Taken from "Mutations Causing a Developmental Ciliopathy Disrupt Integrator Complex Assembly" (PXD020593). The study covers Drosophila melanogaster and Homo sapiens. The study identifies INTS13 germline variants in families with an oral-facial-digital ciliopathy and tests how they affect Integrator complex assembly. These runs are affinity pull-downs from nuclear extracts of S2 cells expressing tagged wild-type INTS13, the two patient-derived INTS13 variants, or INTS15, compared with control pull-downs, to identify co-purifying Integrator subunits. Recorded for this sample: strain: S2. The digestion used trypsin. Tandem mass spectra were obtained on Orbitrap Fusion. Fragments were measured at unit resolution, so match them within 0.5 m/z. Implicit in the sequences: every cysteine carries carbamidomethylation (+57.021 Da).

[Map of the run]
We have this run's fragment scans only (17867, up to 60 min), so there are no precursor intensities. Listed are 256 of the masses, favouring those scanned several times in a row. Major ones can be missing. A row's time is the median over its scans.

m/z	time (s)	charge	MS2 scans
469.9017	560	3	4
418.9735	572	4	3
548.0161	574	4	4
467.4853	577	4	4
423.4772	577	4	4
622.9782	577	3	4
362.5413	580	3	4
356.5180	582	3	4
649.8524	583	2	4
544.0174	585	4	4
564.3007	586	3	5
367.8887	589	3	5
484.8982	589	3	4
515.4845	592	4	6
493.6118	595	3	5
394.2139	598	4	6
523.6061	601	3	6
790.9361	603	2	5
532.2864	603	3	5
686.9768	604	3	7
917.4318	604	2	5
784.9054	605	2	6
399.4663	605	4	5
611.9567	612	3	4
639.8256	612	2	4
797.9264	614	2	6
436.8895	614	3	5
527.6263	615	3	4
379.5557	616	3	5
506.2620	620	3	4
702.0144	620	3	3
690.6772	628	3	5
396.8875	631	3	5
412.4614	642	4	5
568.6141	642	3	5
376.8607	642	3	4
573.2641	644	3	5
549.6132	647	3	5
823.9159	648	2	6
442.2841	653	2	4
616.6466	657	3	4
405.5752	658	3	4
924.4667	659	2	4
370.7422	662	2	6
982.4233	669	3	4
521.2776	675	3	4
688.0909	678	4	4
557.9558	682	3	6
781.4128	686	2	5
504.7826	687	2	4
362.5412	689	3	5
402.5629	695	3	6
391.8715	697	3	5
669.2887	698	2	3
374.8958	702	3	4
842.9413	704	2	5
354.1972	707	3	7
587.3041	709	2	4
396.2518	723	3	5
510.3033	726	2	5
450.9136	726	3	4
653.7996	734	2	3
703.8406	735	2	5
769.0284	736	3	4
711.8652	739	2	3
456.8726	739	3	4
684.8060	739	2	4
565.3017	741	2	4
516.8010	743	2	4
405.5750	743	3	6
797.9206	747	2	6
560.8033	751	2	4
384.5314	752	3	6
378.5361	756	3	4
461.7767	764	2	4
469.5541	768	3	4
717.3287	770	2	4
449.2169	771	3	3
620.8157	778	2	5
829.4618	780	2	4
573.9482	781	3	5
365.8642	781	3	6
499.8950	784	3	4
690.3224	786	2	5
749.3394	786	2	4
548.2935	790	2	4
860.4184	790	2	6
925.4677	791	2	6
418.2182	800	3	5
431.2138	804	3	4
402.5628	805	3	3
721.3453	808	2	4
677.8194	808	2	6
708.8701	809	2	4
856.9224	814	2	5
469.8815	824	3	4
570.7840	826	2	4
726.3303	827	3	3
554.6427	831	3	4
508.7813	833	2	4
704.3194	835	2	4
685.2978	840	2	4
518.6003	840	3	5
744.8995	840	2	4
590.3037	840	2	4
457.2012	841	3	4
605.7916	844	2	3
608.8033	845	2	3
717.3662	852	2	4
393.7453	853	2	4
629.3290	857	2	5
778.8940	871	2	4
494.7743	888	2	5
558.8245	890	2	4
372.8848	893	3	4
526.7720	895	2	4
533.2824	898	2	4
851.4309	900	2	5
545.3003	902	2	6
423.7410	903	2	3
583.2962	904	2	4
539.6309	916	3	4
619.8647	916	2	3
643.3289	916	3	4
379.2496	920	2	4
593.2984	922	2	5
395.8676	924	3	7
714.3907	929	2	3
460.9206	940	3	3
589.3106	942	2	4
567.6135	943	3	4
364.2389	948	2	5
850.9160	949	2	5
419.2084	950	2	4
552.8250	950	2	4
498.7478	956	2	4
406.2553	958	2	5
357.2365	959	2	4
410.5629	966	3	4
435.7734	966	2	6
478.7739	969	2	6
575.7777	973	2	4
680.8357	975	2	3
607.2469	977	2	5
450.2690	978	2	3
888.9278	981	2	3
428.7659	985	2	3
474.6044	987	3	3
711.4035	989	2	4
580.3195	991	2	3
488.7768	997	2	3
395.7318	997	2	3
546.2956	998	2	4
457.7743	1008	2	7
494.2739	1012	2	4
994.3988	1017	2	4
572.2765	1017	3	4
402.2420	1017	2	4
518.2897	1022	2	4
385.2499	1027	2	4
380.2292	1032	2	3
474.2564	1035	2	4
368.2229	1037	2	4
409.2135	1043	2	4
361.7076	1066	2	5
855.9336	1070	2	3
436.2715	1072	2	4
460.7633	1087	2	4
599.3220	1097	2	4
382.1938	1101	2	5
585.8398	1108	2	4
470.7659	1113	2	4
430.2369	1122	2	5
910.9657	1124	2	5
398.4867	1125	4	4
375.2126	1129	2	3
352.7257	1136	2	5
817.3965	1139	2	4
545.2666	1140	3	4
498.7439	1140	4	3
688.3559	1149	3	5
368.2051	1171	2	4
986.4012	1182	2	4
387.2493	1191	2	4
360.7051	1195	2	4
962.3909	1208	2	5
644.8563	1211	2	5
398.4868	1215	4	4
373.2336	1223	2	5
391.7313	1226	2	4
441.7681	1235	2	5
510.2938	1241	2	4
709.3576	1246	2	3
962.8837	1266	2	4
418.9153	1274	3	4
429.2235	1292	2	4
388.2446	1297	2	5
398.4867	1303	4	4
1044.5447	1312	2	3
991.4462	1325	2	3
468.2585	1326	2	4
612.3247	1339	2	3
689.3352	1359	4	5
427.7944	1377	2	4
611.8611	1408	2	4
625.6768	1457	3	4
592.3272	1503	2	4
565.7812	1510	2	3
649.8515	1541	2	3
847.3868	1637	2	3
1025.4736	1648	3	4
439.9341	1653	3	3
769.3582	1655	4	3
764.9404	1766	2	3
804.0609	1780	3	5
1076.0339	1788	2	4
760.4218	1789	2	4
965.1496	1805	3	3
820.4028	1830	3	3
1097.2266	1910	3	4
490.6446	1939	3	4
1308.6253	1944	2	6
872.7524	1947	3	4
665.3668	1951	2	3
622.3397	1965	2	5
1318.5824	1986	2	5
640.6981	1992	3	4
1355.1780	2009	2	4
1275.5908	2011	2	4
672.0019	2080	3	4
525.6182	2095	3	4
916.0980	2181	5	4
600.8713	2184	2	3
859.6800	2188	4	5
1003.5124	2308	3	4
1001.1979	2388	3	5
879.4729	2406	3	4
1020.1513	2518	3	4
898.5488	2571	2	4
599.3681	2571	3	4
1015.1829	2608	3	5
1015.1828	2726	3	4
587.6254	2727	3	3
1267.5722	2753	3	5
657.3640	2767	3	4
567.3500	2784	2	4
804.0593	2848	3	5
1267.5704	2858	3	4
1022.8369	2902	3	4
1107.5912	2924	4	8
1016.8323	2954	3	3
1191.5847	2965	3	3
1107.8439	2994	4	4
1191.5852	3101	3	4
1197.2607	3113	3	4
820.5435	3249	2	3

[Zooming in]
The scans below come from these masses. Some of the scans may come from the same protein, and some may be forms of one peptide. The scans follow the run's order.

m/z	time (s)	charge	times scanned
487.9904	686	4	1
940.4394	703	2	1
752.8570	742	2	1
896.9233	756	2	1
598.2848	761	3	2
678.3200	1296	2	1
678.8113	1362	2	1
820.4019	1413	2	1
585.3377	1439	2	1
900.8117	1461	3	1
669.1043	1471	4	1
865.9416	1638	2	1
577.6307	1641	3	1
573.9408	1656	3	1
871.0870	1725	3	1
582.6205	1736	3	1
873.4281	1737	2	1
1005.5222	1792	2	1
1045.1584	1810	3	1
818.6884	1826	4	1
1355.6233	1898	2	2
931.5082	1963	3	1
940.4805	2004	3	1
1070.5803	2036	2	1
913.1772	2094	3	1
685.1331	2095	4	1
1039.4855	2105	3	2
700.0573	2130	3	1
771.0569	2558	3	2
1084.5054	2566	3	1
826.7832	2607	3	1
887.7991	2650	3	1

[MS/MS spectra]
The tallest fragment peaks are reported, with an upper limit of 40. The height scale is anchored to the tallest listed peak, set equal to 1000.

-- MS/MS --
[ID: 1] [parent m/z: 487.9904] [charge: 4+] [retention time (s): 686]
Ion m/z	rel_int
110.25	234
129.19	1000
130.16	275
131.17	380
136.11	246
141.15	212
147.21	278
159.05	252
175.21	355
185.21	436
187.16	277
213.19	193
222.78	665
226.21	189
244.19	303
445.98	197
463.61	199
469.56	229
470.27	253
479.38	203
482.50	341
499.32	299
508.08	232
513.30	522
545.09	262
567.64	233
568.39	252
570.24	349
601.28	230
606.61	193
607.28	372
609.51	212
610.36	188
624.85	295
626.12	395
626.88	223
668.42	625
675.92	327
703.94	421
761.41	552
Fragment assignments: 110.25 -> immonium H, 175.21 -> y1, 222.78 -> y3^2, 445.98 -> y11^3, 499.32 -> y8^2, 508.08 -> y13^3, 567.64 -> y9^2, 570.24 -> y15^3, 624.85 -> y10^2, 668.42 -> y11^2, 703.94 -> y12^2, 761.41 -> y13^2
Leading candidate: LQGEDASNHAVMHDLRR 99%
Protein: Nuclear nucleic acid-binding protein C1D (Rrp47, Q9VXL4)

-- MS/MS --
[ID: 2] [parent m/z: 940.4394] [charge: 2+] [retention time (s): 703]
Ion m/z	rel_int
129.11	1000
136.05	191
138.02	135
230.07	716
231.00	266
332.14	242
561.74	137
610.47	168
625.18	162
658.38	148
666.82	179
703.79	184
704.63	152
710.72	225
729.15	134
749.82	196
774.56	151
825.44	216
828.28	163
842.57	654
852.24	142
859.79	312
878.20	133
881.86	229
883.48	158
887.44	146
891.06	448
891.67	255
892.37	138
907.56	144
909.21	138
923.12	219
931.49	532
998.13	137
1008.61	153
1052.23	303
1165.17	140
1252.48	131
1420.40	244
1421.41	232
Fragment assignments: 332.14 -> b3, 658.38 -> b13^2, 710.72 -> y13^2, 825.44 -> y15^2, 828.28 -> b8, 852.24 -> y7, 923.12 -> y8, 931.49 -> prec-18^2, 1052.23 -> y9, 1165.17 -> y10, 1252.48 -> y11, 1420.40 -> y13, 1421.41 -> y13+i
Leading candidate: TETKPASIEASEATCER 99%
Protein: MIP13707p (Caf1-105-RA, D0IQL0)

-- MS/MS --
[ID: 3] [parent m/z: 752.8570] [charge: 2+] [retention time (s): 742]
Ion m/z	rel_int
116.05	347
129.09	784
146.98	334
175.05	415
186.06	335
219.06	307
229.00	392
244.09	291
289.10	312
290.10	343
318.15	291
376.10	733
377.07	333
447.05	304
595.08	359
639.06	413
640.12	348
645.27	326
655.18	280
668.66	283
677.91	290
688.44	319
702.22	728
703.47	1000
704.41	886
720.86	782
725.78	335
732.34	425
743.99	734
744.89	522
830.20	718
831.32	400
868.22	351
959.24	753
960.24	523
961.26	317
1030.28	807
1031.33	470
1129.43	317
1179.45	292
Fragment assignments: 175.05 -> y1, 229.00 -> b2, 376.10 -> b3, 639.06 -> y12^2, 645.27 -> y6, 702.22 -> y7, 703.47 -> y13^2, 743.99 -> prec-18^2, 830.20 -> y8, 831.32 -> y8+i, 959.24 -> y9, 960.24 -> y9+i, 1030.28 -> y10, 1031.33 -> y10+i, 1129.43 -> y11
Leading candidate: VEM[Oxidation]VAEQGGGNEIR 99%
Protein: LD25151p (Zif, Q9VI24)

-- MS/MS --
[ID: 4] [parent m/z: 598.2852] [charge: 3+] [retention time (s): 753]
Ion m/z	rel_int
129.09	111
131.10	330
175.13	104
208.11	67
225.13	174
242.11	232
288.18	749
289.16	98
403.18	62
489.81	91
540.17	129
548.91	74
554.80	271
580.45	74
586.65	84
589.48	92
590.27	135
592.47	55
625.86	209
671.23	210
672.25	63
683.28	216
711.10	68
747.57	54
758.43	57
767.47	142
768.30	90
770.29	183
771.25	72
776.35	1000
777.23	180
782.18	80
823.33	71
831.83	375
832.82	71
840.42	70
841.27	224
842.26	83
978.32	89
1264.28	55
Compared with scan 1, the neutral mass is about 156.10 Da lighter. The peaks in common include scan 1's y1. Moved by the same mass, divided by the ion's charge: that scan's y9^2 to 489.81 (y8^2 here), y11^2 to 590.27 (y10^2 here), y12^2 to 625.86 (y11^2 here).
Fragment assignments: 175.13 -> y1, 225.13 -> b2-17, 242.11 -> b2, 288.18 -> y2, 403.18 -> y3, 489.81 -> y8^2, 540.17 -> y4, 590.27 -> y10^2, 592.47 -> prec-18^3, 625.86 -> y11^2, 671.23 -> y5, 672.25 -> y5+i, 683.28 -> y12^2 or b7-18, 747.57 -> y13^2, 767.47 -> y14-18^2, 770.29 -> y6, 771.25 -> y6+i, 776.35 -> y14^2, 823.33 -> y7-18, 831.83 -> y15-17^2 or y15-18^2, 840.42 -> y15^2, 841.27 -> y7, 842.26 -> y7+i, 978.32 -> y8
Leading candidate: LQGEDASNHAVMHDLR 99%
Protein: Nuclear nucleic acid-binding protein C1D (Rrp47, Q9VXL4)

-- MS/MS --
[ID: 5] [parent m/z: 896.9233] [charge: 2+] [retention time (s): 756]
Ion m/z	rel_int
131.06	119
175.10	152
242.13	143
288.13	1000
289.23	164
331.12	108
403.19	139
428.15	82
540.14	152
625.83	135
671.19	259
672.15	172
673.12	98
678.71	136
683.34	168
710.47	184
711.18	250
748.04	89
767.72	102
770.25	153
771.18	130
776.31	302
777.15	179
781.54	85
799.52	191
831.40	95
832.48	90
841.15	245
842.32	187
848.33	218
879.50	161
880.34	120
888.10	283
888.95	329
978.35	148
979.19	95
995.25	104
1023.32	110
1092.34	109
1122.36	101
The same neutral mass as scan 4, at another charge and at about the same time. Recurring here: scan 4's y4, y5, y6, y7, y8, y11^2, y13^2 and y14^2.
Fragment assignments: 175.10 -> y1, 242.13 -> b2, 288.13 -> y2, 403.19 -> y3, 428.15 -> b4, 540.14 -> y4, 625.83 -> y11^2, 671.19 -> y5, 683.34 -> y12^2 or b7-18, 748.04 -> y13^2, 770.25 -> y6, 776.31 -> y14^2, 841.15 -> y7, 888.10 -> prec-18^2, 978.35 -> y8, 979.19 -> y8+i, 1023.32 -> b10, 1092.34 -> y9, 1122.36 -> b11
Leading candidate: LQGEDASNHAVMHDLR 99%
Protein: Nuclear nucleic acid-binding protein C1D (Rrp47, Q9VXL4)

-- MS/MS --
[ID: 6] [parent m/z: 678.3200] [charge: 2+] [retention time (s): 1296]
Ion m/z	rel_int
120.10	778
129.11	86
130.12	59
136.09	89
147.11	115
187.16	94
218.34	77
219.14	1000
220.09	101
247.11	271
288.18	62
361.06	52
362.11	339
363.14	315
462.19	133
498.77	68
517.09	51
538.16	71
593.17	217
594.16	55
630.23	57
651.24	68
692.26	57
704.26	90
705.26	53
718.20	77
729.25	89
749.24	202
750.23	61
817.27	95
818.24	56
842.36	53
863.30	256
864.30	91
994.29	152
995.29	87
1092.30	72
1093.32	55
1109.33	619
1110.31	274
Fragment assignments: 129.11 -> y1-18, 147.11 -> y1, 219.14 -> a2, 247.11 -> b2, 362.11 -> b3, 462.19 -> y4, 593.17 -> y5, 594.16 -> y5+i, 692.26 -> y6, 749.24 -> y7, 750.23 -> y7+i, 863.30 -> y8, 864.30 -> y8+i, 994.29 -> y9, 995.29 -> y9+i, 1092.30 -> y10-17, 1093.32 -> y10-17+i, 1109.33 -> y10, 1110.31 -> y10+i
Leading candidate: FVDMNGVMVSEK 99%
Protein: Nuclear nucleic acid-binding protein C1D (Rrp47, Q9VXL4)

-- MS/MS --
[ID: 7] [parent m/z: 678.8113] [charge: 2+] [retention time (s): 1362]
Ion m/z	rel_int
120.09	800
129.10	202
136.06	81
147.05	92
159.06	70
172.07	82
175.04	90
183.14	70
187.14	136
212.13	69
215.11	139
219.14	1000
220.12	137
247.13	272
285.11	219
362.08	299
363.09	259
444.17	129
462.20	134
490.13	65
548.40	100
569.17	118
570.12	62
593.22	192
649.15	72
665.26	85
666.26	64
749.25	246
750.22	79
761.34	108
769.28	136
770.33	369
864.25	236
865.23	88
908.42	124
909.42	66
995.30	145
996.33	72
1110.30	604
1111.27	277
Against scan 6, the neutral mass is about 0.98 Da heavier. The peaks in common include scan 6's b2, b3, y1, y4, y5 and y7.
Fragment assignments: 129.10 -> y1-18, 147.05 -> y1, 219.14 -> a2, 247.13 -> b2, 362.08 -> b3, 363.09 -> y3, 444.17 -> y4-18, 462.20 -> y4, 593.22 -> y5, 665.26 -> b6, 749.25 -> y7, 750.22 -> y7+i, 864.25 -> y8, 865.23 -> y8+i, 995.30 -> y9, 996.33 -> y9+i, 1110.30 -> y10, 1111.27 -> y10+i
Leading candidate: FVDMN[Deamidated]GVMVSEK 98%
Protein: Nuclear nucleic acid-binding protein C1D (Rrp47, Q9VXL4)

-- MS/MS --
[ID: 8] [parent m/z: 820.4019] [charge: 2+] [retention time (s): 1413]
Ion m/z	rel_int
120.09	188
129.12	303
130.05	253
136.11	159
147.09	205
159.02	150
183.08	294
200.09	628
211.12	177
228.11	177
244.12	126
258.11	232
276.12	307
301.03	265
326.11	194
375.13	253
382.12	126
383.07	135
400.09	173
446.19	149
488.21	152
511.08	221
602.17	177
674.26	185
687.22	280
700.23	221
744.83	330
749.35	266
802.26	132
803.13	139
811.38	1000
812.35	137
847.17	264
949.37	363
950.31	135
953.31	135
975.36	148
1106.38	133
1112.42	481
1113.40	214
Fragment assignments: 120.09 -> immonium F, 129.12 -> y1-18, 136.11 -> immonium Y, 147.09 -> y1, 200.09 -> a2, 211.12 -> b2-17, 228.11 -> b2, 258.11 -> y2-18, 276.12 -> y2, 326.11 -> b3-17, 375.13 -> y3, 382.12 -> b4-18, 383.07 -> b4-17, 400.09 -> b4, 488.21 -> y4, 511.08 -> b5-17, 602.17 -> y5, 674.26 -> b6-17, 749.35 -> y6, 802.26 -> b7-18, 811.38 -> prec-18^2, 949.37 -> y8, 950.31 -> y8+i, 1112.42 -> y9, 1113.40 -> y9+i
Leading candidate: QVDGQYEAFNLVEK 99%
Protein: General transcription factor IIH subunit 3 (Tfb4, Q8SZ89)

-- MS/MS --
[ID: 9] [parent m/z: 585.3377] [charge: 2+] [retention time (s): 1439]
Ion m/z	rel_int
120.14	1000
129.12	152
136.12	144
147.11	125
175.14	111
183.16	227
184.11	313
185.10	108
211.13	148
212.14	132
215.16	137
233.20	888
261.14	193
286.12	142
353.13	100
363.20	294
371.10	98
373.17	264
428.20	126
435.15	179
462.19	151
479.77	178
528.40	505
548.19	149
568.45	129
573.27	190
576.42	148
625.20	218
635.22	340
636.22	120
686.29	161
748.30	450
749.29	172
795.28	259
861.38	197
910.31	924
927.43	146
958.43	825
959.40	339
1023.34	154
Fragment assignments: 175.14 -> y1, 184.11 -> a2, 435.15 -> y3, 479.77 -> y8^2, 528.40 -> y9^2, 548.19 -> y4, 576.42 -> prec-18^2, 635.22 -> y5, 636.22 -> y5+i, 748.30 -> y6, 749.29 -> y6+i, 861.38 -> y7, 958.43 -> y8, 959.40 -> y8+i
Leading candidate: NPPIISLPYR 99%
Protein: MIP13707p (Caf1-105-RA, D0IQL0)

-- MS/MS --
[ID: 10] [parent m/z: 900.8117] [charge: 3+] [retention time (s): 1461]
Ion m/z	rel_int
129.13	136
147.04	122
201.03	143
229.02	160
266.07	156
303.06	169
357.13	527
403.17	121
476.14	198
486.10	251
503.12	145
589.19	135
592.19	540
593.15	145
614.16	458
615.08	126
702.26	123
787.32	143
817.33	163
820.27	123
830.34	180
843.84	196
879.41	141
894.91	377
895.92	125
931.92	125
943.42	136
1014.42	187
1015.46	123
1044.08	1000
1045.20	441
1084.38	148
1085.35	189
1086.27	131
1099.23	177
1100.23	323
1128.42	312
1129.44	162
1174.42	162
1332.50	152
Fragment assignments: 147.04 -> y1, 201.03 -> y2-17, 403.17 -> y4, 486.10 -> b4, 614.16 -> b5, 615.08 -> b5+i, 787.32 -> b16^2, 830.34 -> y9, 843.84 -> b17^2, 879.41 -> b18^2, 894.91 -> prec-18^3, 931.92 -> y20^2, 943.42 -> y10, 1014.42 -> y11, 1015.46 -> y11+i, 1044.08 -> y23^2, 1100.23 -> b23^2
Leading candidate: NYAHQPGAAGLIAGDHLALGLSAVNAAK 90%
Protein: Zinc finger protein squeeze (sqz, Q9VDZ3)

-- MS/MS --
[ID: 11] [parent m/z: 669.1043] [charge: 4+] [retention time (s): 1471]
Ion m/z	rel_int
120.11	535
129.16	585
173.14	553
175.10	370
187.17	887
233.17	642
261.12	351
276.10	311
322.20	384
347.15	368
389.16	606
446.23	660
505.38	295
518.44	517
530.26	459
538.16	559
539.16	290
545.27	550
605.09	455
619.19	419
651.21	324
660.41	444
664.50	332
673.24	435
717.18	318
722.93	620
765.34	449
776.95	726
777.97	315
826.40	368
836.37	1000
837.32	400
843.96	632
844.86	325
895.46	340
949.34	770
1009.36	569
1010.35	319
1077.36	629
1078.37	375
Fragment assignments: 120.11 -> immonium F, 173.14 -> a2, 175.10 -> y1, 322.20 -> y2, 505.38 -> y8^2, 518.44 -> y12^3, 538.16 -> y4, 651.21 -> y5, 664.50 -> prec-18^4, 722.93 -> y18^3, 765.34 -> y6, 776.95 -> y12^2, 826.40 -> y13^2, 1009.36 -> y8, 1010.35 -> y8+i
Leading candidate: SLGHLTTAQLVHDYKPFNISEFR 90%
Protein: Zinc finger protein squeeze (sqz, Q9VDZ3)

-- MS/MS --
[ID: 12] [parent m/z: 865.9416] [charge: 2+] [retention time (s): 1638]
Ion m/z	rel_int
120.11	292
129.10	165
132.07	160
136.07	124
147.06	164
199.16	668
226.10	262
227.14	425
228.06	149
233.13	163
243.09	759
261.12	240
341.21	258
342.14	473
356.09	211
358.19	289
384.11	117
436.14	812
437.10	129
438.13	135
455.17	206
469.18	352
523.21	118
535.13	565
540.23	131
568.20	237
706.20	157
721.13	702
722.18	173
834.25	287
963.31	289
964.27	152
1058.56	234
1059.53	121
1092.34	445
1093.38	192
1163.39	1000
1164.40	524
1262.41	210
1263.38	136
Fragment assignments: 147.06 -> y1, 199.16 -> a2, 227.14 -> b2, 341.21 -> b3, 436.14 -> y3, 437.10 -> y3+i, 469.18 -> b4, 535.13 -> y4, 540.23 -> a5, 568.20 -> b5, 721.13 -> y5, 722.18 -> y5+i, 834.25 -> y6, 963.31 -> y7, 964.27 -> y7+i, 1092.34 -> y8, 1093.38 -> y8+i, 1163.39 -> y9, 1164.40 -> y9+i, 1262.41 -> y10, 1263.38 -> y10+i
Leading candidate: LINQVAEEIWVCEK 99%
Protein: ATP-binding cassette sub-family F member 2 (Dmel\CG9281, Q9VXR5)

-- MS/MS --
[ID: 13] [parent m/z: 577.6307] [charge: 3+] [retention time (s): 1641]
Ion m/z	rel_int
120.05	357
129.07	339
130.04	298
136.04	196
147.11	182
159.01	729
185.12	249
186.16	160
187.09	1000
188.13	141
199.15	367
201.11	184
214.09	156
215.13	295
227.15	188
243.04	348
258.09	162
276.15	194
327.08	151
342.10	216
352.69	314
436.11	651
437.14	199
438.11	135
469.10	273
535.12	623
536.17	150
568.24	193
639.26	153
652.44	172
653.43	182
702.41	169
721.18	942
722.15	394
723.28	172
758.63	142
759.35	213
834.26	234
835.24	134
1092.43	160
Same neutral mass as scan 12, in a different charge state and at about the same time. Shared peaks include that scan's b4, b5, y1, y3, y4, y5, y6 and y8.
Fragment assignments: 129.07 -> y1-18, 147.11 -> y1, 159.01 -> immonium W, 199.15 -> a2, 227.15 -> b2, 258.09 -> y2-18, 276.15 -> y2, 436.11 -> y3, 437.14 -> y3+i, 469.10 -> b4, 535.12 -> y4, 536.17 -> y4+i, 568.24 -> b5, 639.26 -> b6, 721.18 -> y5, 722.15 -> y5+i, 834.26 -> y6, 835.24 -> y6+i, 1092.43 -> y8
Leading candidate: LINQVAEEIWVCEK 99%
Protein: ATP-binding cassette sub-family F member 2 (Dmel\CG9281, Q9VXR5)

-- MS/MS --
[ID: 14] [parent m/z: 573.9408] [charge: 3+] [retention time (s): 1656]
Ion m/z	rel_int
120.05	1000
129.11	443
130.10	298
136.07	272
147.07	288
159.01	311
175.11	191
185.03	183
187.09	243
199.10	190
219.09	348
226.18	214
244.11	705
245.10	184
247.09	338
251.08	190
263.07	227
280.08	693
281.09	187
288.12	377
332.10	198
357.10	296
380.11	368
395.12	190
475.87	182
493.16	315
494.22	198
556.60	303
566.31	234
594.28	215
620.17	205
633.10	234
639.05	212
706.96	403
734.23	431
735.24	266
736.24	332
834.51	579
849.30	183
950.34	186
Fragment assignments: 120.05 -> immonium F, 129.11 -> y1-18, 147.07 -> y1, 226.18 -> y2-18, 244.11 -> y2, 280.08 -> a2, 357.10 -> y3, 395.12 -> b3, 475.87 -> y8^2, 493.16 -> b8^2, 639.05 -> b5, 706.96 -> y12^2, 736.24 -> y6, 849.30 -> y7, 950.34 -> y8
Leading candidate: CFSDEMTLLEHIPK 99%
Protein: Zinc finger protein squeeze (sqz, Q9VDZ3)

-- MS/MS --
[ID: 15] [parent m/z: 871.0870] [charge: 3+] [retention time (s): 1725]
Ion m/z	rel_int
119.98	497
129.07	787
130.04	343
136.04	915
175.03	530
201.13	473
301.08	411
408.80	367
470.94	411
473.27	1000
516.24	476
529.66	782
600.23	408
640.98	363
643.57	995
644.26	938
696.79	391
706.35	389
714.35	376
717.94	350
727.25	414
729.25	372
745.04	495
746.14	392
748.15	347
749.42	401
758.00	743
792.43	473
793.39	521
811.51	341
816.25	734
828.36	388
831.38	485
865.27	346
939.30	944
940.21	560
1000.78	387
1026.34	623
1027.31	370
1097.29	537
Fragment assignments: 136.04 -> immonium Y, 175.03 -> y1, 301.08 -> b2, 408.80 -> b6^2, 473.27 -> b7^2, 529.66 -> b8^2, 600.23 -> y4, 643.57 -> b10^2, 729.25 -> y5, 758.00 -> b12^2, 793.39 -> b13^2, 816.25 -> b6, 865.27 -> prec-18^3, 939.30 -> y7, 940.21 -> y7+i, 1026.34 -> y8, 1027.31 -> y8+i, 1097.29 -> y9
Leading candidate: YHQHLHELLDLDASPLEYMMR 99%
Protein: ATP-binding cassette sub-family F member 2 (Dmel\CG9281, Q9VXR5)

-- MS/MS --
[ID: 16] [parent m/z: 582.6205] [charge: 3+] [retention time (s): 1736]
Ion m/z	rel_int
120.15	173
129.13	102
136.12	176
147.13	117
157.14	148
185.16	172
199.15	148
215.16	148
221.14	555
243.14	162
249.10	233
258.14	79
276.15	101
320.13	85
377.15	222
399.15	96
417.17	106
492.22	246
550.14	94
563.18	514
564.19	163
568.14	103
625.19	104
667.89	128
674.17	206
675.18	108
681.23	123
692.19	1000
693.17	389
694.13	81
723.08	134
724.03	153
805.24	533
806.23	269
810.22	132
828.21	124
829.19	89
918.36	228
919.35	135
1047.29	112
Fragment assignments: 120.15 -> immonium F, 136.12 -> immonium Y, 147.13 -> y1, 221.14 -> a2, 249.10 -> b2, 258.14 -> y2-18, 276.15 -> y2, 377.15 -> y3, 492.22 -> y4, 563.18 -> y5, 564.19 -> y5+i, 568.14 -> b5-18, 667.89 -> y12^2, 674.17 -> y6-18, 675.18 -> y6-18+i, 681.23 -> b6-18, 692.19 -> y6, 693.17 -> y6+i, 805.24 -> y7, 806.23 -> y7+i, 810.22 -> b7-18, 828.21 -> b7, 918.36 -> y8, 919.35 -> y8+i, 1047.29 -> y9
Leading candidate: TFYSSIELLEADTEK 99%
Protein: Nuclear nucleic acid-binding protein C1D (Rrp47, Q9VXL4)

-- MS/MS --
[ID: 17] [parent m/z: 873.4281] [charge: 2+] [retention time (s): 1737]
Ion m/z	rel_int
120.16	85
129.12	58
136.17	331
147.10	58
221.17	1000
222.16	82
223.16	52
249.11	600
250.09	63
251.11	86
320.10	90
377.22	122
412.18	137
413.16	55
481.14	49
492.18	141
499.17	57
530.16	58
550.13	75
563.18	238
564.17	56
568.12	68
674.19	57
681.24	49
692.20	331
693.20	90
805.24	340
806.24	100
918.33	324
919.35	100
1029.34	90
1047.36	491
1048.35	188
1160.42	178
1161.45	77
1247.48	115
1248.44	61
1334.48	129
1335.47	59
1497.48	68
The same neutral mass as scan 16, at another charge and at about the same time. Shared peaks include scan 16's y1, y3, y4, y5, y6, y7, y8 and y9.
Fragment assignments: 120.16 -> immonium F, 129.12 -> y1-18, 136.17 -> immonium Y, 147.10 -> y1, 221.17 -> a2, 249.11 -> b2, 377.22 -> y3, 412.18 -> b3, 481.14 -> b4-18, 492.18 -> y4, 499.17 -> b4, 563.18 -> y5, 564.17 -> y5+i, 568.12 -> b5-18, 674.19 -> y6-18, 681.24 -> b6-18, 692.20 -> y6, 693.20 -> y6+i, 805.24 -> y7, 806.24 -> y7+i, 918.33 -> y8, 919.35 -> y8+i, 1029.34 -> y9-18, 1047.36 -> y9, 1048.35 -> y9+i, 1160.42 -> y10, 1161.45 -> y10+i, 1247.48 -> y11, 1248.44 -> y11+i, 1334.48 -> y12, 1335.47 -> y12+i, 1497.48 -> y13
Leading candidate: TFYSSIELLEADTEK 99%
Protein: Nuclear nucleic acid-binding protein C1D (Rrp47, Q9VXL4)

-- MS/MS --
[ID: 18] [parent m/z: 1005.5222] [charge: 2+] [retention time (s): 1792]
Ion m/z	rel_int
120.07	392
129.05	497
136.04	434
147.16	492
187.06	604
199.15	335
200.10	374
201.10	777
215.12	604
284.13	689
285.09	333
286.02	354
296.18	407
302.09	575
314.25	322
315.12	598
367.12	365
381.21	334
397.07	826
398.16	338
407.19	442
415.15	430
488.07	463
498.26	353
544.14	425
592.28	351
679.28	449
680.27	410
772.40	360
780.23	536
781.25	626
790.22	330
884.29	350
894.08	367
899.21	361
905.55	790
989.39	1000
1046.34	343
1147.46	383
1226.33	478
Fragment assignments: 120.07 -> immonium F, 129.05 -> y1-18, 147.16 -> y1, 187.06 -> a2, 215.12 -> b2, 284.13 -> b3-18, 302.09 -> b3, 407.19 -> y3, 415.15 -> b4, 592.28 -> y5, 679.28 -> y6, 780.23 -> y7
Leading candidate: TLSLLQQGCDITSGQFLK as its M+1 isotope 90%
Protein: General transcription factor IIH subunit 3 (Tfb4, Q8SZ89)

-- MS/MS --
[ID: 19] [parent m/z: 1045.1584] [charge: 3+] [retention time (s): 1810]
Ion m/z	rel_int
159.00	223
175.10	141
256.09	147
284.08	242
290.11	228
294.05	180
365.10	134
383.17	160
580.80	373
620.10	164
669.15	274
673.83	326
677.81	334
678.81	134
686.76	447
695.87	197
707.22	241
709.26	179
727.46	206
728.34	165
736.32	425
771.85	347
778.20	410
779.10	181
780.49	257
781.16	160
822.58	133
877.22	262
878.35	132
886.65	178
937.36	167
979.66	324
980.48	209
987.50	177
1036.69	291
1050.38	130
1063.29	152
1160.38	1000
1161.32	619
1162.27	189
Fragment assignments: 159.00 -> immonium W, 175.10 -> y1, 290.11 -> y2, 580.80 -> y11^2, 620.10 -> y6, 673.83 -> y12^2, 695.87 -> b14^2, 707.22 -> y7, 736.32 -> b15-18^2, 771.85 -> b16-18^2, 778.20 -> y8, 779.10 -> y8+i, 781.16 -> b16^2, 877.22 -> y9, 878.35 -> y9+i, 987.50 -> b19^2, 1063.29 -> y10, 1160.38 -> y11, 1161.32 -> y11+i
Leading candidate: QTFADSSHAGSITSVAVQWPWVASGGTDDR 90%
Protein: Uncharacterized protein (CG12608, C5I7E2)

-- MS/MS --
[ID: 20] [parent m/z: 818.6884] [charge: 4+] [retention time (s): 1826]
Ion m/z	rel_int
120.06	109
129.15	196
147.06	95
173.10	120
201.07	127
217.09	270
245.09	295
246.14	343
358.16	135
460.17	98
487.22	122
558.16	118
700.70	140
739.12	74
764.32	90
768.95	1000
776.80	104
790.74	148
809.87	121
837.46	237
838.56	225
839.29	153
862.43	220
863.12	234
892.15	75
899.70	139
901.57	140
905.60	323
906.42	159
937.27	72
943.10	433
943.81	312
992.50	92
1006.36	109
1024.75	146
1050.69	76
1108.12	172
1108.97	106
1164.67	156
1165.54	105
Fragment assignments: 120.06 -> immonium F, 129.15 -> y1-18, 147.06 -> y1, 173.10 -> a2, 201.07 -> b2, 246.14 -> y2, 460.17 -> y4, 558.16 -> b5 or y5-17, 776.80 -> y21^3, 809.87 -> y22^3, 837.46 -> y15^2, 901.57 -> y16^2, 905.60 -> y25^3, 937.27 -> y26-18^3, 943.10 -> y26^3, 992.50 -> y27^3, 1006.36 -> y9, 1024.75 -> y28^3, 1050.69 -> y19^2, 1108.12 -> y20^2, 1164.67 -> y21^2
Leading candidate: ISPFLEASVIDAQVKPTLDKLNTDTDVDVK 99%
Protein: Serine/threonine-protein phosphatase PP2A 65 kDa regulatory subunit (Pp2A-29B, P36179)

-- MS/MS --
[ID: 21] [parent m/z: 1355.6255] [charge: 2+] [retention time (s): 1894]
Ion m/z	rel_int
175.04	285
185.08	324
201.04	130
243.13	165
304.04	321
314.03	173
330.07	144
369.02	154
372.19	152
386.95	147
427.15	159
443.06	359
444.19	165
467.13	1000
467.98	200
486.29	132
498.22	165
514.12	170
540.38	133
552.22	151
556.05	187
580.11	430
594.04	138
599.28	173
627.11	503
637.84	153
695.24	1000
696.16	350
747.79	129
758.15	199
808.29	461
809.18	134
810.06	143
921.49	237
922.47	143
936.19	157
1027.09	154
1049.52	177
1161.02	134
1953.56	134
Fragment assignments: 175.04 -> y1, 185.08 -> b2, 304.04 -> y2, 314.03 -> b3, 443.06 -> b4, 467.13 -> y3, 467.98 -> y3+i, 556.05 -> b5, 580.11 -> y4, 599.28 -> a6, 627.11 -> b6, 695.24 -> y5, 696.16 -> y5+i, 758.15 -> b7, 808.29 -> y6, 809.18 -> y6+i, 921.49 -> y7, 922.47 -> y7+i, 1049.52 -> y8
Leading candidate: LAEELAMSEEDDAQEQLIDIYER 99%
Protein: ATP-binding cassette sub-family F member 2 (Dmel\CG9281, Q9VXR5)

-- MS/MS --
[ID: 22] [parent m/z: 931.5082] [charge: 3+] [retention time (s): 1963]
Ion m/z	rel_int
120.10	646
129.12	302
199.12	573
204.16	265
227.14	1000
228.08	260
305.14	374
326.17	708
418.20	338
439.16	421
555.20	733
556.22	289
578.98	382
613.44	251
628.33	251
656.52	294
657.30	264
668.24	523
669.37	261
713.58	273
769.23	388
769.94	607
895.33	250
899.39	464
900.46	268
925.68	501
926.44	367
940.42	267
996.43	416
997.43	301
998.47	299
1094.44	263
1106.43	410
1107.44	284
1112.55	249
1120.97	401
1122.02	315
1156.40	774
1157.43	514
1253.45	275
Fragment assignments: 120.10 -> immonium F, 129.12 -> y1-18, 199.12 -> a2, 204.16 -> y2, 227.14 -> b2, 305.14 -> y3, 326.17 -> b3, 418.20 -> y4, 439.16 -> b4, 555.20 -> y5, 556.22 -> y5+i, 578.98 -> y10^2, 628.33 -> y11^2, 656.52 -> y12^2, 668.24 -> y6, 669.37 -> y6+i, 713.58 -> y13^2, 769.23 -> b14^2, 895.33 -> y8, 899.39 -> b16^2, 925.68 -> prec-18^3, 940.42 -> b17-18^2, 996.43 -> y9, 997.43 -> y9+i, 1106.43 -> b10, 1107.44 -> b10+i, 1120.97 -> y20^2, 1156.40 -> y10, 1157.43 -> y10+i, 1253.45 -> b11
Leading candidate: ILVLISHSQDFLNGVCTNIIHLTGK 99%
Protein: ATP-binding cassette sub-family F member 2 (Dmel\CG9281, Q9VXR5)

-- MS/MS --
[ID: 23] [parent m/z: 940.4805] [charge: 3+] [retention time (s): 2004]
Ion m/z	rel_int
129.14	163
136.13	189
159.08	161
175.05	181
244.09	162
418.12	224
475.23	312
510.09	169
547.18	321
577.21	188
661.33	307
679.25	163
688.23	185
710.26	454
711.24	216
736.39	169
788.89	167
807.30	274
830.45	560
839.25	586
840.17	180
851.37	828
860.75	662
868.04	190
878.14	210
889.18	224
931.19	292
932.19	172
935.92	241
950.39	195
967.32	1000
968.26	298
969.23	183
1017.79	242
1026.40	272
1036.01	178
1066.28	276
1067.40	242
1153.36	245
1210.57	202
Fragment assignments: 159.08 -> immonium W, 175.05 -> y1, 577.21 -> b11^2, 710.26 -> y6-17, 711.24 -> y6-17+i, 839.25 -> b23^3 or y7-17, 967.32 -> y17^2, 1026.40 -> y9, 1153.36 -> b11
Leading candidate: QGDHFTLSGPLVLEIWGIENAHVMR 90%
Protein: Uncharacterized protein (CG12608, C5I7E2)

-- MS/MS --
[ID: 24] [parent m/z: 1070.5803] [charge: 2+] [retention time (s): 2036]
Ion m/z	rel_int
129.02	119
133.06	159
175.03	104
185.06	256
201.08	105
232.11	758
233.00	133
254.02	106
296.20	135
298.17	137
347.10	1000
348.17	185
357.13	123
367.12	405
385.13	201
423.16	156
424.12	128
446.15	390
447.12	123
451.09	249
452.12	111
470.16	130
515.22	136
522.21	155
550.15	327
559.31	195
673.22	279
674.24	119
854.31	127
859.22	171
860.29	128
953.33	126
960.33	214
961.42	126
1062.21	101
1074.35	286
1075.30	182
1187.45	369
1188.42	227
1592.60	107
Fragment assignments: 175.03 -> y1, 185.06 -> b2, 232.11 -> y2, 298.17 -> b3, 357.13 -> a4, 367.12 -> b4-18, 385.13 -> b4, 470.16 -> a5
Leading candidate: LALSLGGDQVLNTWNLVNGR 90%
Protein: Uncharacterized protein (CG12608, C5I7E2) (or a close relative)

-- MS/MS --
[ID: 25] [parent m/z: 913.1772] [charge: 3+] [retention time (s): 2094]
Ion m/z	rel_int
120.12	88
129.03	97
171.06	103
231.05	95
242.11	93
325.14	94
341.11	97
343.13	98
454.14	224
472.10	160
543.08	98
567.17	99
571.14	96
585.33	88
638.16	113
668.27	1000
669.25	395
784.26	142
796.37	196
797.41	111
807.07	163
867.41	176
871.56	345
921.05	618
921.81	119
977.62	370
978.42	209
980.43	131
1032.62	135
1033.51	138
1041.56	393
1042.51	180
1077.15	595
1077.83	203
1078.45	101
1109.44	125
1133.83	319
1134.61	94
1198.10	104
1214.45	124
Fragment assignments: 171.06 -> b2, 242.11 -> b3, 325.14 -> b4-18, 343.13 -> b4, 454.14 -> b5-18, 472.10 -> b5, 567.17 -> b6-18, 571.14 -> y5, 585.33 -> b6, 638.16 -> b7-18, 668.27 -> y6, 784.26 -> b8, 796.37 -> y7, 797.41 -> y7+i, 807.07 -> y14^2, 867.41 -> y8, 871.56 -> y15^2, 921.05 -> y16^2, 977.62 -> y17^2, 980.43 -> y9, 1032.62 -> y18-18^2, 1041.56 -> y18^2, 1077.15 -> y19^2, 1109.44 -> y10, 1133.83 -> y20^2, 1198.10 -> y21^2
Leading candidate: LGATELAQLVEFQDIELAKPPVLSR 99%
Protein: Protein virilizer (vir, Q9W1R5)

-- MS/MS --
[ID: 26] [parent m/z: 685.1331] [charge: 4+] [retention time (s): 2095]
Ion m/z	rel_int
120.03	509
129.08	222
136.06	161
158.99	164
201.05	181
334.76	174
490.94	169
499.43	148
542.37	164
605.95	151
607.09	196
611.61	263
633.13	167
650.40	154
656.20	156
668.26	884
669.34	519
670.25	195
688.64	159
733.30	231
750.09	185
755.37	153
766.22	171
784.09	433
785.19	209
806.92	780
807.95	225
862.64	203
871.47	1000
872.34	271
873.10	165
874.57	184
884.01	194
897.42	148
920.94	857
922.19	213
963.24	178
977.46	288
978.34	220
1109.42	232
Same neutral mass as scan 25, at another charge and at about the same time. Shared peaks include that scan's b8, y6, y10, y14^2, y15^2, y16^2 and y17^2.
Fragment assignments: 120.03 -> immonium F, 334.76 -> y6^2, 490.94 -> y9^2, 611.61 -> y11^2, 656.20 -> b7, 668.26 -> y6, 733.30 -> y13^2, 766.22 -> b8-18, 784.09 -> b8, 785.19 -> b8+i, 806.92 -> y14^2, 871.47 -> y15^2, 897.42 -> b9, 920.94 -> y16^2, 977.46 -> y17^2, 1109.42 -> y10
Leading candidate: LGATELAQLVEFQDIELAKPPVLSR 90%
Protein: Protein virilizer (vir, Q9W1R5)

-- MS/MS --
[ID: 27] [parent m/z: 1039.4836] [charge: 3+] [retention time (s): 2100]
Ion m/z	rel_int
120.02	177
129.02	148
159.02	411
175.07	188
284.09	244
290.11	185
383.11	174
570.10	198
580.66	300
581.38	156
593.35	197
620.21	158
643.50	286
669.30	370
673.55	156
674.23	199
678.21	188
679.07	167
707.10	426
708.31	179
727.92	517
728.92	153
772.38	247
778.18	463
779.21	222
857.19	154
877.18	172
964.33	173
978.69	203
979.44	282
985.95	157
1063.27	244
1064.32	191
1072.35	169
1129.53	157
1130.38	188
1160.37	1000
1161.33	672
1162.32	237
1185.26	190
Compared with scan 19, the neutral mass is about 17.02 Da lighter. Recurring here: scan 19's y2, y6, y7, y8, y9, y10, y11 and y11^2. Shifted by that mass, divided by the ion's charge: scan 19's b16^2 to 772.38, b19^2 to 979.44.
Fragment assignments: 120.02 -> immonium F, 159.02 -> immonium W, 175.07 -> y1, 290.11 -> y2, 580.66 -> y11^2, 593.35 -> b12^2, 620.21 -> y6, 643.50 -> b13^2, 707.10 -> y7, 727.92 -> b15-18^2, 772.38 -> b16^2, 778.18 -> y8, 779.21 -> y8+i, 857.19 -> b8, 877.18 -> y9, 979.44 -> b19^2, 1063.27 -> y10, 1064.32 -> y10+i, 1072.35 -> b11, 1130.38 -> y22^2, 1160.37 -> y11, 1161.33 -> y11+i, 1185.26 -> b12
Leading candidate: [Gln->pyro-Glu]-QTFADSSHAGSITSVAVQWPWVASGGTDDR 90%
Protein: Uncharacterized protein (CG12608, C5I7E2)

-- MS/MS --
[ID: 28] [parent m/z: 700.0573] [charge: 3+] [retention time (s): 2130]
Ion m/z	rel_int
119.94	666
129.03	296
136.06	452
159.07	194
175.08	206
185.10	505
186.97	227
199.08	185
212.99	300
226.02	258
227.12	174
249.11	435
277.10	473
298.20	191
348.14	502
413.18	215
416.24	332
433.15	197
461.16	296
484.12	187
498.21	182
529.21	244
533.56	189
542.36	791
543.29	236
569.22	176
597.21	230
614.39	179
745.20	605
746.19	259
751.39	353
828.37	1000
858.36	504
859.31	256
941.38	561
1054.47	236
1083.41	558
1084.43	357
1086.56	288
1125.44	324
Fragment assignments: 119.94 -> immonium F, 175.08 -> y1, 185.10 -> a2, 212.99 -> b2, 413.18 -> b4, 416.24 -> y3, 498.21 -> a5, 529.21 -> y4, 542.36 -> y9^2, 569.22 -> a6, 597.21 -> b6, 745.20 -> y6, 746.19 -> y6+i, 751.39 -> y13^2, 858.36 -> y7, 859.31 -> y7+i, 1083.41 -> y9, 1084.43 -> y9+i
Leading candidate: LVEALAPSSFPQLSELLQR 99%
Protein: Protein virilizer (vir, Q9W1R5)

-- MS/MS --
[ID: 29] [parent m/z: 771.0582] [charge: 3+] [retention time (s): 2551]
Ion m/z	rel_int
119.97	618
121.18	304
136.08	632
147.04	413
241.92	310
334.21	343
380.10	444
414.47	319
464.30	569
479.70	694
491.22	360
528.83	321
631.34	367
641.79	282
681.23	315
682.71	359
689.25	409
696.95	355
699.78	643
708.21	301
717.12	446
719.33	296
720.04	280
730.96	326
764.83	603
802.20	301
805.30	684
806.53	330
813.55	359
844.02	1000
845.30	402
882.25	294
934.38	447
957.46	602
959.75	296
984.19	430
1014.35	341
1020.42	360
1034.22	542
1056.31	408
Fragment assignments: 119.97 -> immonium F, 136.08 -> immonium Y, 147.04 -> y1, 464.30 -> y4, 689.25 -> b12^2, 730.96 -> b6, 805.30 -> y7, 934.38 -> y8, 957.46 -> b8, 1056.31 -> b9
Leading candidate: MPPEM[Oxidation]EIIVGTYEEVLLGFK 60%; or M[Oxidation]PPEMEIIVGTYEEVLLGFK 30%
Positional isomers that this scan does not fully resolve.
Protein: Uncharacterized protein (CG12608, C5I7E2)

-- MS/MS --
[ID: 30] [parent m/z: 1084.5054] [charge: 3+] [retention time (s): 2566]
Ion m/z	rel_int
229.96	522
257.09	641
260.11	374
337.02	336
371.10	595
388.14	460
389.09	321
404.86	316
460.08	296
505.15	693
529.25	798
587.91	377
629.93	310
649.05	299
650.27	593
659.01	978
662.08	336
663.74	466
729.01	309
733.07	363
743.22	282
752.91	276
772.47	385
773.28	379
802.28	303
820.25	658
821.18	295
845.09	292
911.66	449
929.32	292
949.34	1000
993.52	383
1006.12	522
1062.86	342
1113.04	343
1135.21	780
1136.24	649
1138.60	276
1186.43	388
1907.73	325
Fragment assignments: 257.09 -> b2 or y2-18, 371.10 -> b3, 505.15 -> y4, 802.28 -> y7-18, 820.25 -> y7, 821.18 -> y7+i, 929.32 -> b8, 949.34 -> y8, 993.52 -> b17^2, 1186.43 -> b10
Leading candidate: QQNPTCSLEQMQVIVQTMWESLDETQK 90%
Protein: LP01188p (Tox4, Q9W0D2)

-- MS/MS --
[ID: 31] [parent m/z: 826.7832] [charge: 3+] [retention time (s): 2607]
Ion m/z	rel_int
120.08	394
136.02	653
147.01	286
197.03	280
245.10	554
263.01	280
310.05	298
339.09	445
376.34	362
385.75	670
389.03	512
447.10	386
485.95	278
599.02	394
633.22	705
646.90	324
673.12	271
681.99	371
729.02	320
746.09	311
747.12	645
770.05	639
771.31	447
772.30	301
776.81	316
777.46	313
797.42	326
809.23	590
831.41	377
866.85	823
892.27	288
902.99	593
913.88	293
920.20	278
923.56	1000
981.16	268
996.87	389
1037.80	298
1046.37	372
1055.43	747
Fragment assignments: 120.08 -> immonium F, 136.02 -> immonium Y, 147.01 -> y1, 245.10 -> b2, 385.75 -> y8^2, 447.10 -> y5, 485.95 -> b4, 633.22 -> y7 or b5, 770.05 -> y8, 866.85 -> y16^2, 923.56 -> y17^2 or b15^2, 996.87 -> y18^2, 1046.37 -> y10, 1055.43 -> b9
Leading candidate: FPLQFIPVLLYTYLHSVAGGDK 99%
Protein: GH21176p (Hyccin, Q7K1C5)

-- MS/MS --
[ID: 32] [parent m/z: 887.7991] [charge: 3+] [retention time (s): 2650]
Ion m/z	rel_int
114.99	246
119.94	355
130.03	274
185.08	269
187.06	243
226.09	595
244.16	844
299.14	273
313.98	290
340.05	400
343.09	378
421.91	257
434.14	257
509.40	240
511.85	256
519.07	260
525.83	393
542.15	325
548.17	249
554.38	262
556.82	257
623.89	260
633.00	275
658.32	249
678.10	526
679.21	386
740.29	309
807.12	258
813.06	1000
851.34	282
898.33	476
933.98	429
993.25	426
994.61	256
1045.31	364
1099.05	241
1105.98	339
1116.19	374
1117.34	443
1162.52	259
Fragment assignments: 119.94 -> immonium F, 226.09 -> b2 or b4^2, 434.14 -> b4-17, 519.07 -> y4, 548.17 -> y15^3 or b5-17, 658.32 -> b12-18^2, 678.10 -> b6, 898.33 -> y8, 994.61 -> b19-18^2, 1045.31 -> y9, 1105.98 -> y20^2, 1116.19 -> y10
Leading candidate: [Gln->pyro-Glu]-QNPQNLTQILEAVIAFGNAHLMQK 90%
Protein: General transcription factor IIH subunit 3 (Tfb4, Q8SZ89)

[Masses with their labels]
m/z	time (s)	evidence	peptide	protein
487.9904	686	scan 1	LQGEDASNHAVMHDLRR	Rrp47
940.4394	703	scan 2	TETKPASIEASEATCER	Caf1-105-RA
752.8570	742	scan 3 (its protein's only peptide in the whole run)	VEM[Oxidation]VAEQGGGNEIR	Zif (rests on one peptide)
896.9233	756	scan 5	LQGEDASNHAVMHDLR	Rrp47
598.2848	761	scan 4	LQGEDASNHAVMHDLR	Rrp47
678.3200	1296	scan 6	FVDMNGVMVSEK	Rrp47
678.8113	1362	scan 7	FVDMN[Deamidated]GVMVSEK	Rrp47
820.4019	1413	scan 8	QVDGQYEAFNLVEK	Tfb4
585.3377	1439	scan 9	NPPIISLPYR	Caf1-105-RA
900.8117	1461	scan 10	NYAHQPGAAGLIAGDHLALGLSAVNAAK	sqz
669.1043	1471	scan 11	SLGHLTTAQLVHDYKPFNISEFR	sqz
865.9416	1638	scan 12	LINQVAEEIWVCEK	ATP-binding cassette sub-family F member 2 (Q9VXR5)
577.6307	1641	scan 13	LINQVAEEIWVCEK	ATP-binding cassette sub-family F member 2 (Q9VXR5)
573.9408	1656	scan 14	CFSDEMTLLEHIPK	sqz
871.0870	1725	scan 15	YHQHLHELLDLDASPLEYMMR	ATP-binding cassette sub-family F member 2 (Q9VXR5)
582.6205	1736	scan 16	TFYSSIELLEADTEK	Rrp47
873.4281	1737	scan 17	TFYSSIELLEADTEK	Rrp47
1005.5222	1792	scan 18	TLSLLQQGCDITSGQFLK as its M+1 isotope	Tfb4
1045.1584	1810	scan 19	QTFADSSHAGSITSVAVQWPWVASGGTDDR	Uncharacterized protein (C5I7E2)
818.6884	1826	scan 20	ISPFLEASVIDAQVKPTLDKLNTDTDVDVK	Pp2A-29B
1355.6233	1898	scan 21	LAEELAMSEEDDAQEQLIDIYER	ATP-binding cassette sub-family F member 2 (Q9VXR5)
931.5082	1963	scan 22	ILVLISHSQDFLNGVCTNIIHLTGK	ATP-binding cassette sub-family F member 2 (Q9VXR5)
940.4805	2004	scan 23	QGDHFTLSGPLVLEIWGIENAHVMR	Uncharacterized protein (C5I7E2)
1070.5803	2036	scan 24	LALSLGGDQVLNTWNLVNGR	Uncharacterized protein (C5I7E2) (or a close relative)
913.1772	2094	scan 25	LGATELAQLVEFQDIELAKPPVLSR	vir
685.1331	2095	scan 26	LGATELAQLVEFQDIELAKPPVLSR	vir
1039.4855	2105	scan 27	[Gln->pyro-Glu]-QTFADSSHAGSITSVAVQWPWVASGGTDDR	Uncharacterized protein (C5I7E2)
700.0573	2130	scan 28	LVEALAPSSFPQLSELLQR	vir
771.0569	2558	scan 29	MPPEM[Oxidation]EIIVGTYEEVLLGFK (site uncertain)	Uncharacterized protein (C5I7E2)
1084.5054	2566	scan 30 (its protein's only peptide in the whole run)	QQNPTCSLEQMQVIVQTMWESLDETQK	Tox4 (rests on one peptide)
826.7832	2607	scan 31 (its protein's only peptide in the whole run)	FPLQFIPVLLYTYLHSVAGGDK	Hyccin (rests on one peptide)
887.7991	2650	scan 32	[Gln->pyro-Glu]-QNPQNLTQILEAVIAFGNAHLMQK	Tfb4

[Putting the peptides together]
- Scans 1, 4, 5, 6, 7, 16 and 17: 4 peptides of Nuclear nucleic acid-binding protein C1D (Rrp47, Q9VXL4). These scans cover residues 34-48, 84-100 and 137-148 of its 159 residues.
- Scans 2 and 9: 2 peptides of MIP13707p (Caf1-105-RA, D0IQL0). These scans cover residues 316-325 and 680-696 of its 747 residues.
- Scans 8, 18 and 32: 3 peptides of General transcription factor IIH subunit 3 (Tfb4, Q8SZ89). These scans cover residues 33-56, 86-99 and 189-206 of its 299 residues.
- Scans 10, 11 and 14: 3 peptides of Zinc finger protein squeeze (sqz, Q9VDZ3). These scans cover residues 26-48, 252-265 and 504-531 of its 535 residues.
- Scans 12, 13, 15, 21 and 22: 4 peptides of ATP-binding cassette sub-family F member 2 (Dmel\CG9281, Q9VXR5). These scans cover residues 163-185, 267-291, 455-475 and 565-578 of its 611 residues.
- Scans 19, 23, 24, 27 and 29: 4 peptides of Uncharacterized protein (CG12608, C5I7E2). These scans cover residues 1-20, 39-68, 145-164 and 189-213 of its 443 residues. 1 of the peptides could also come from a close relative.
- Scans 25, 26 and 28: 2 peptides of Protein virilizer (vir, Q9W1R5). These scans cover residues 1262-1280 and 1509-1533 of its 1854 residues.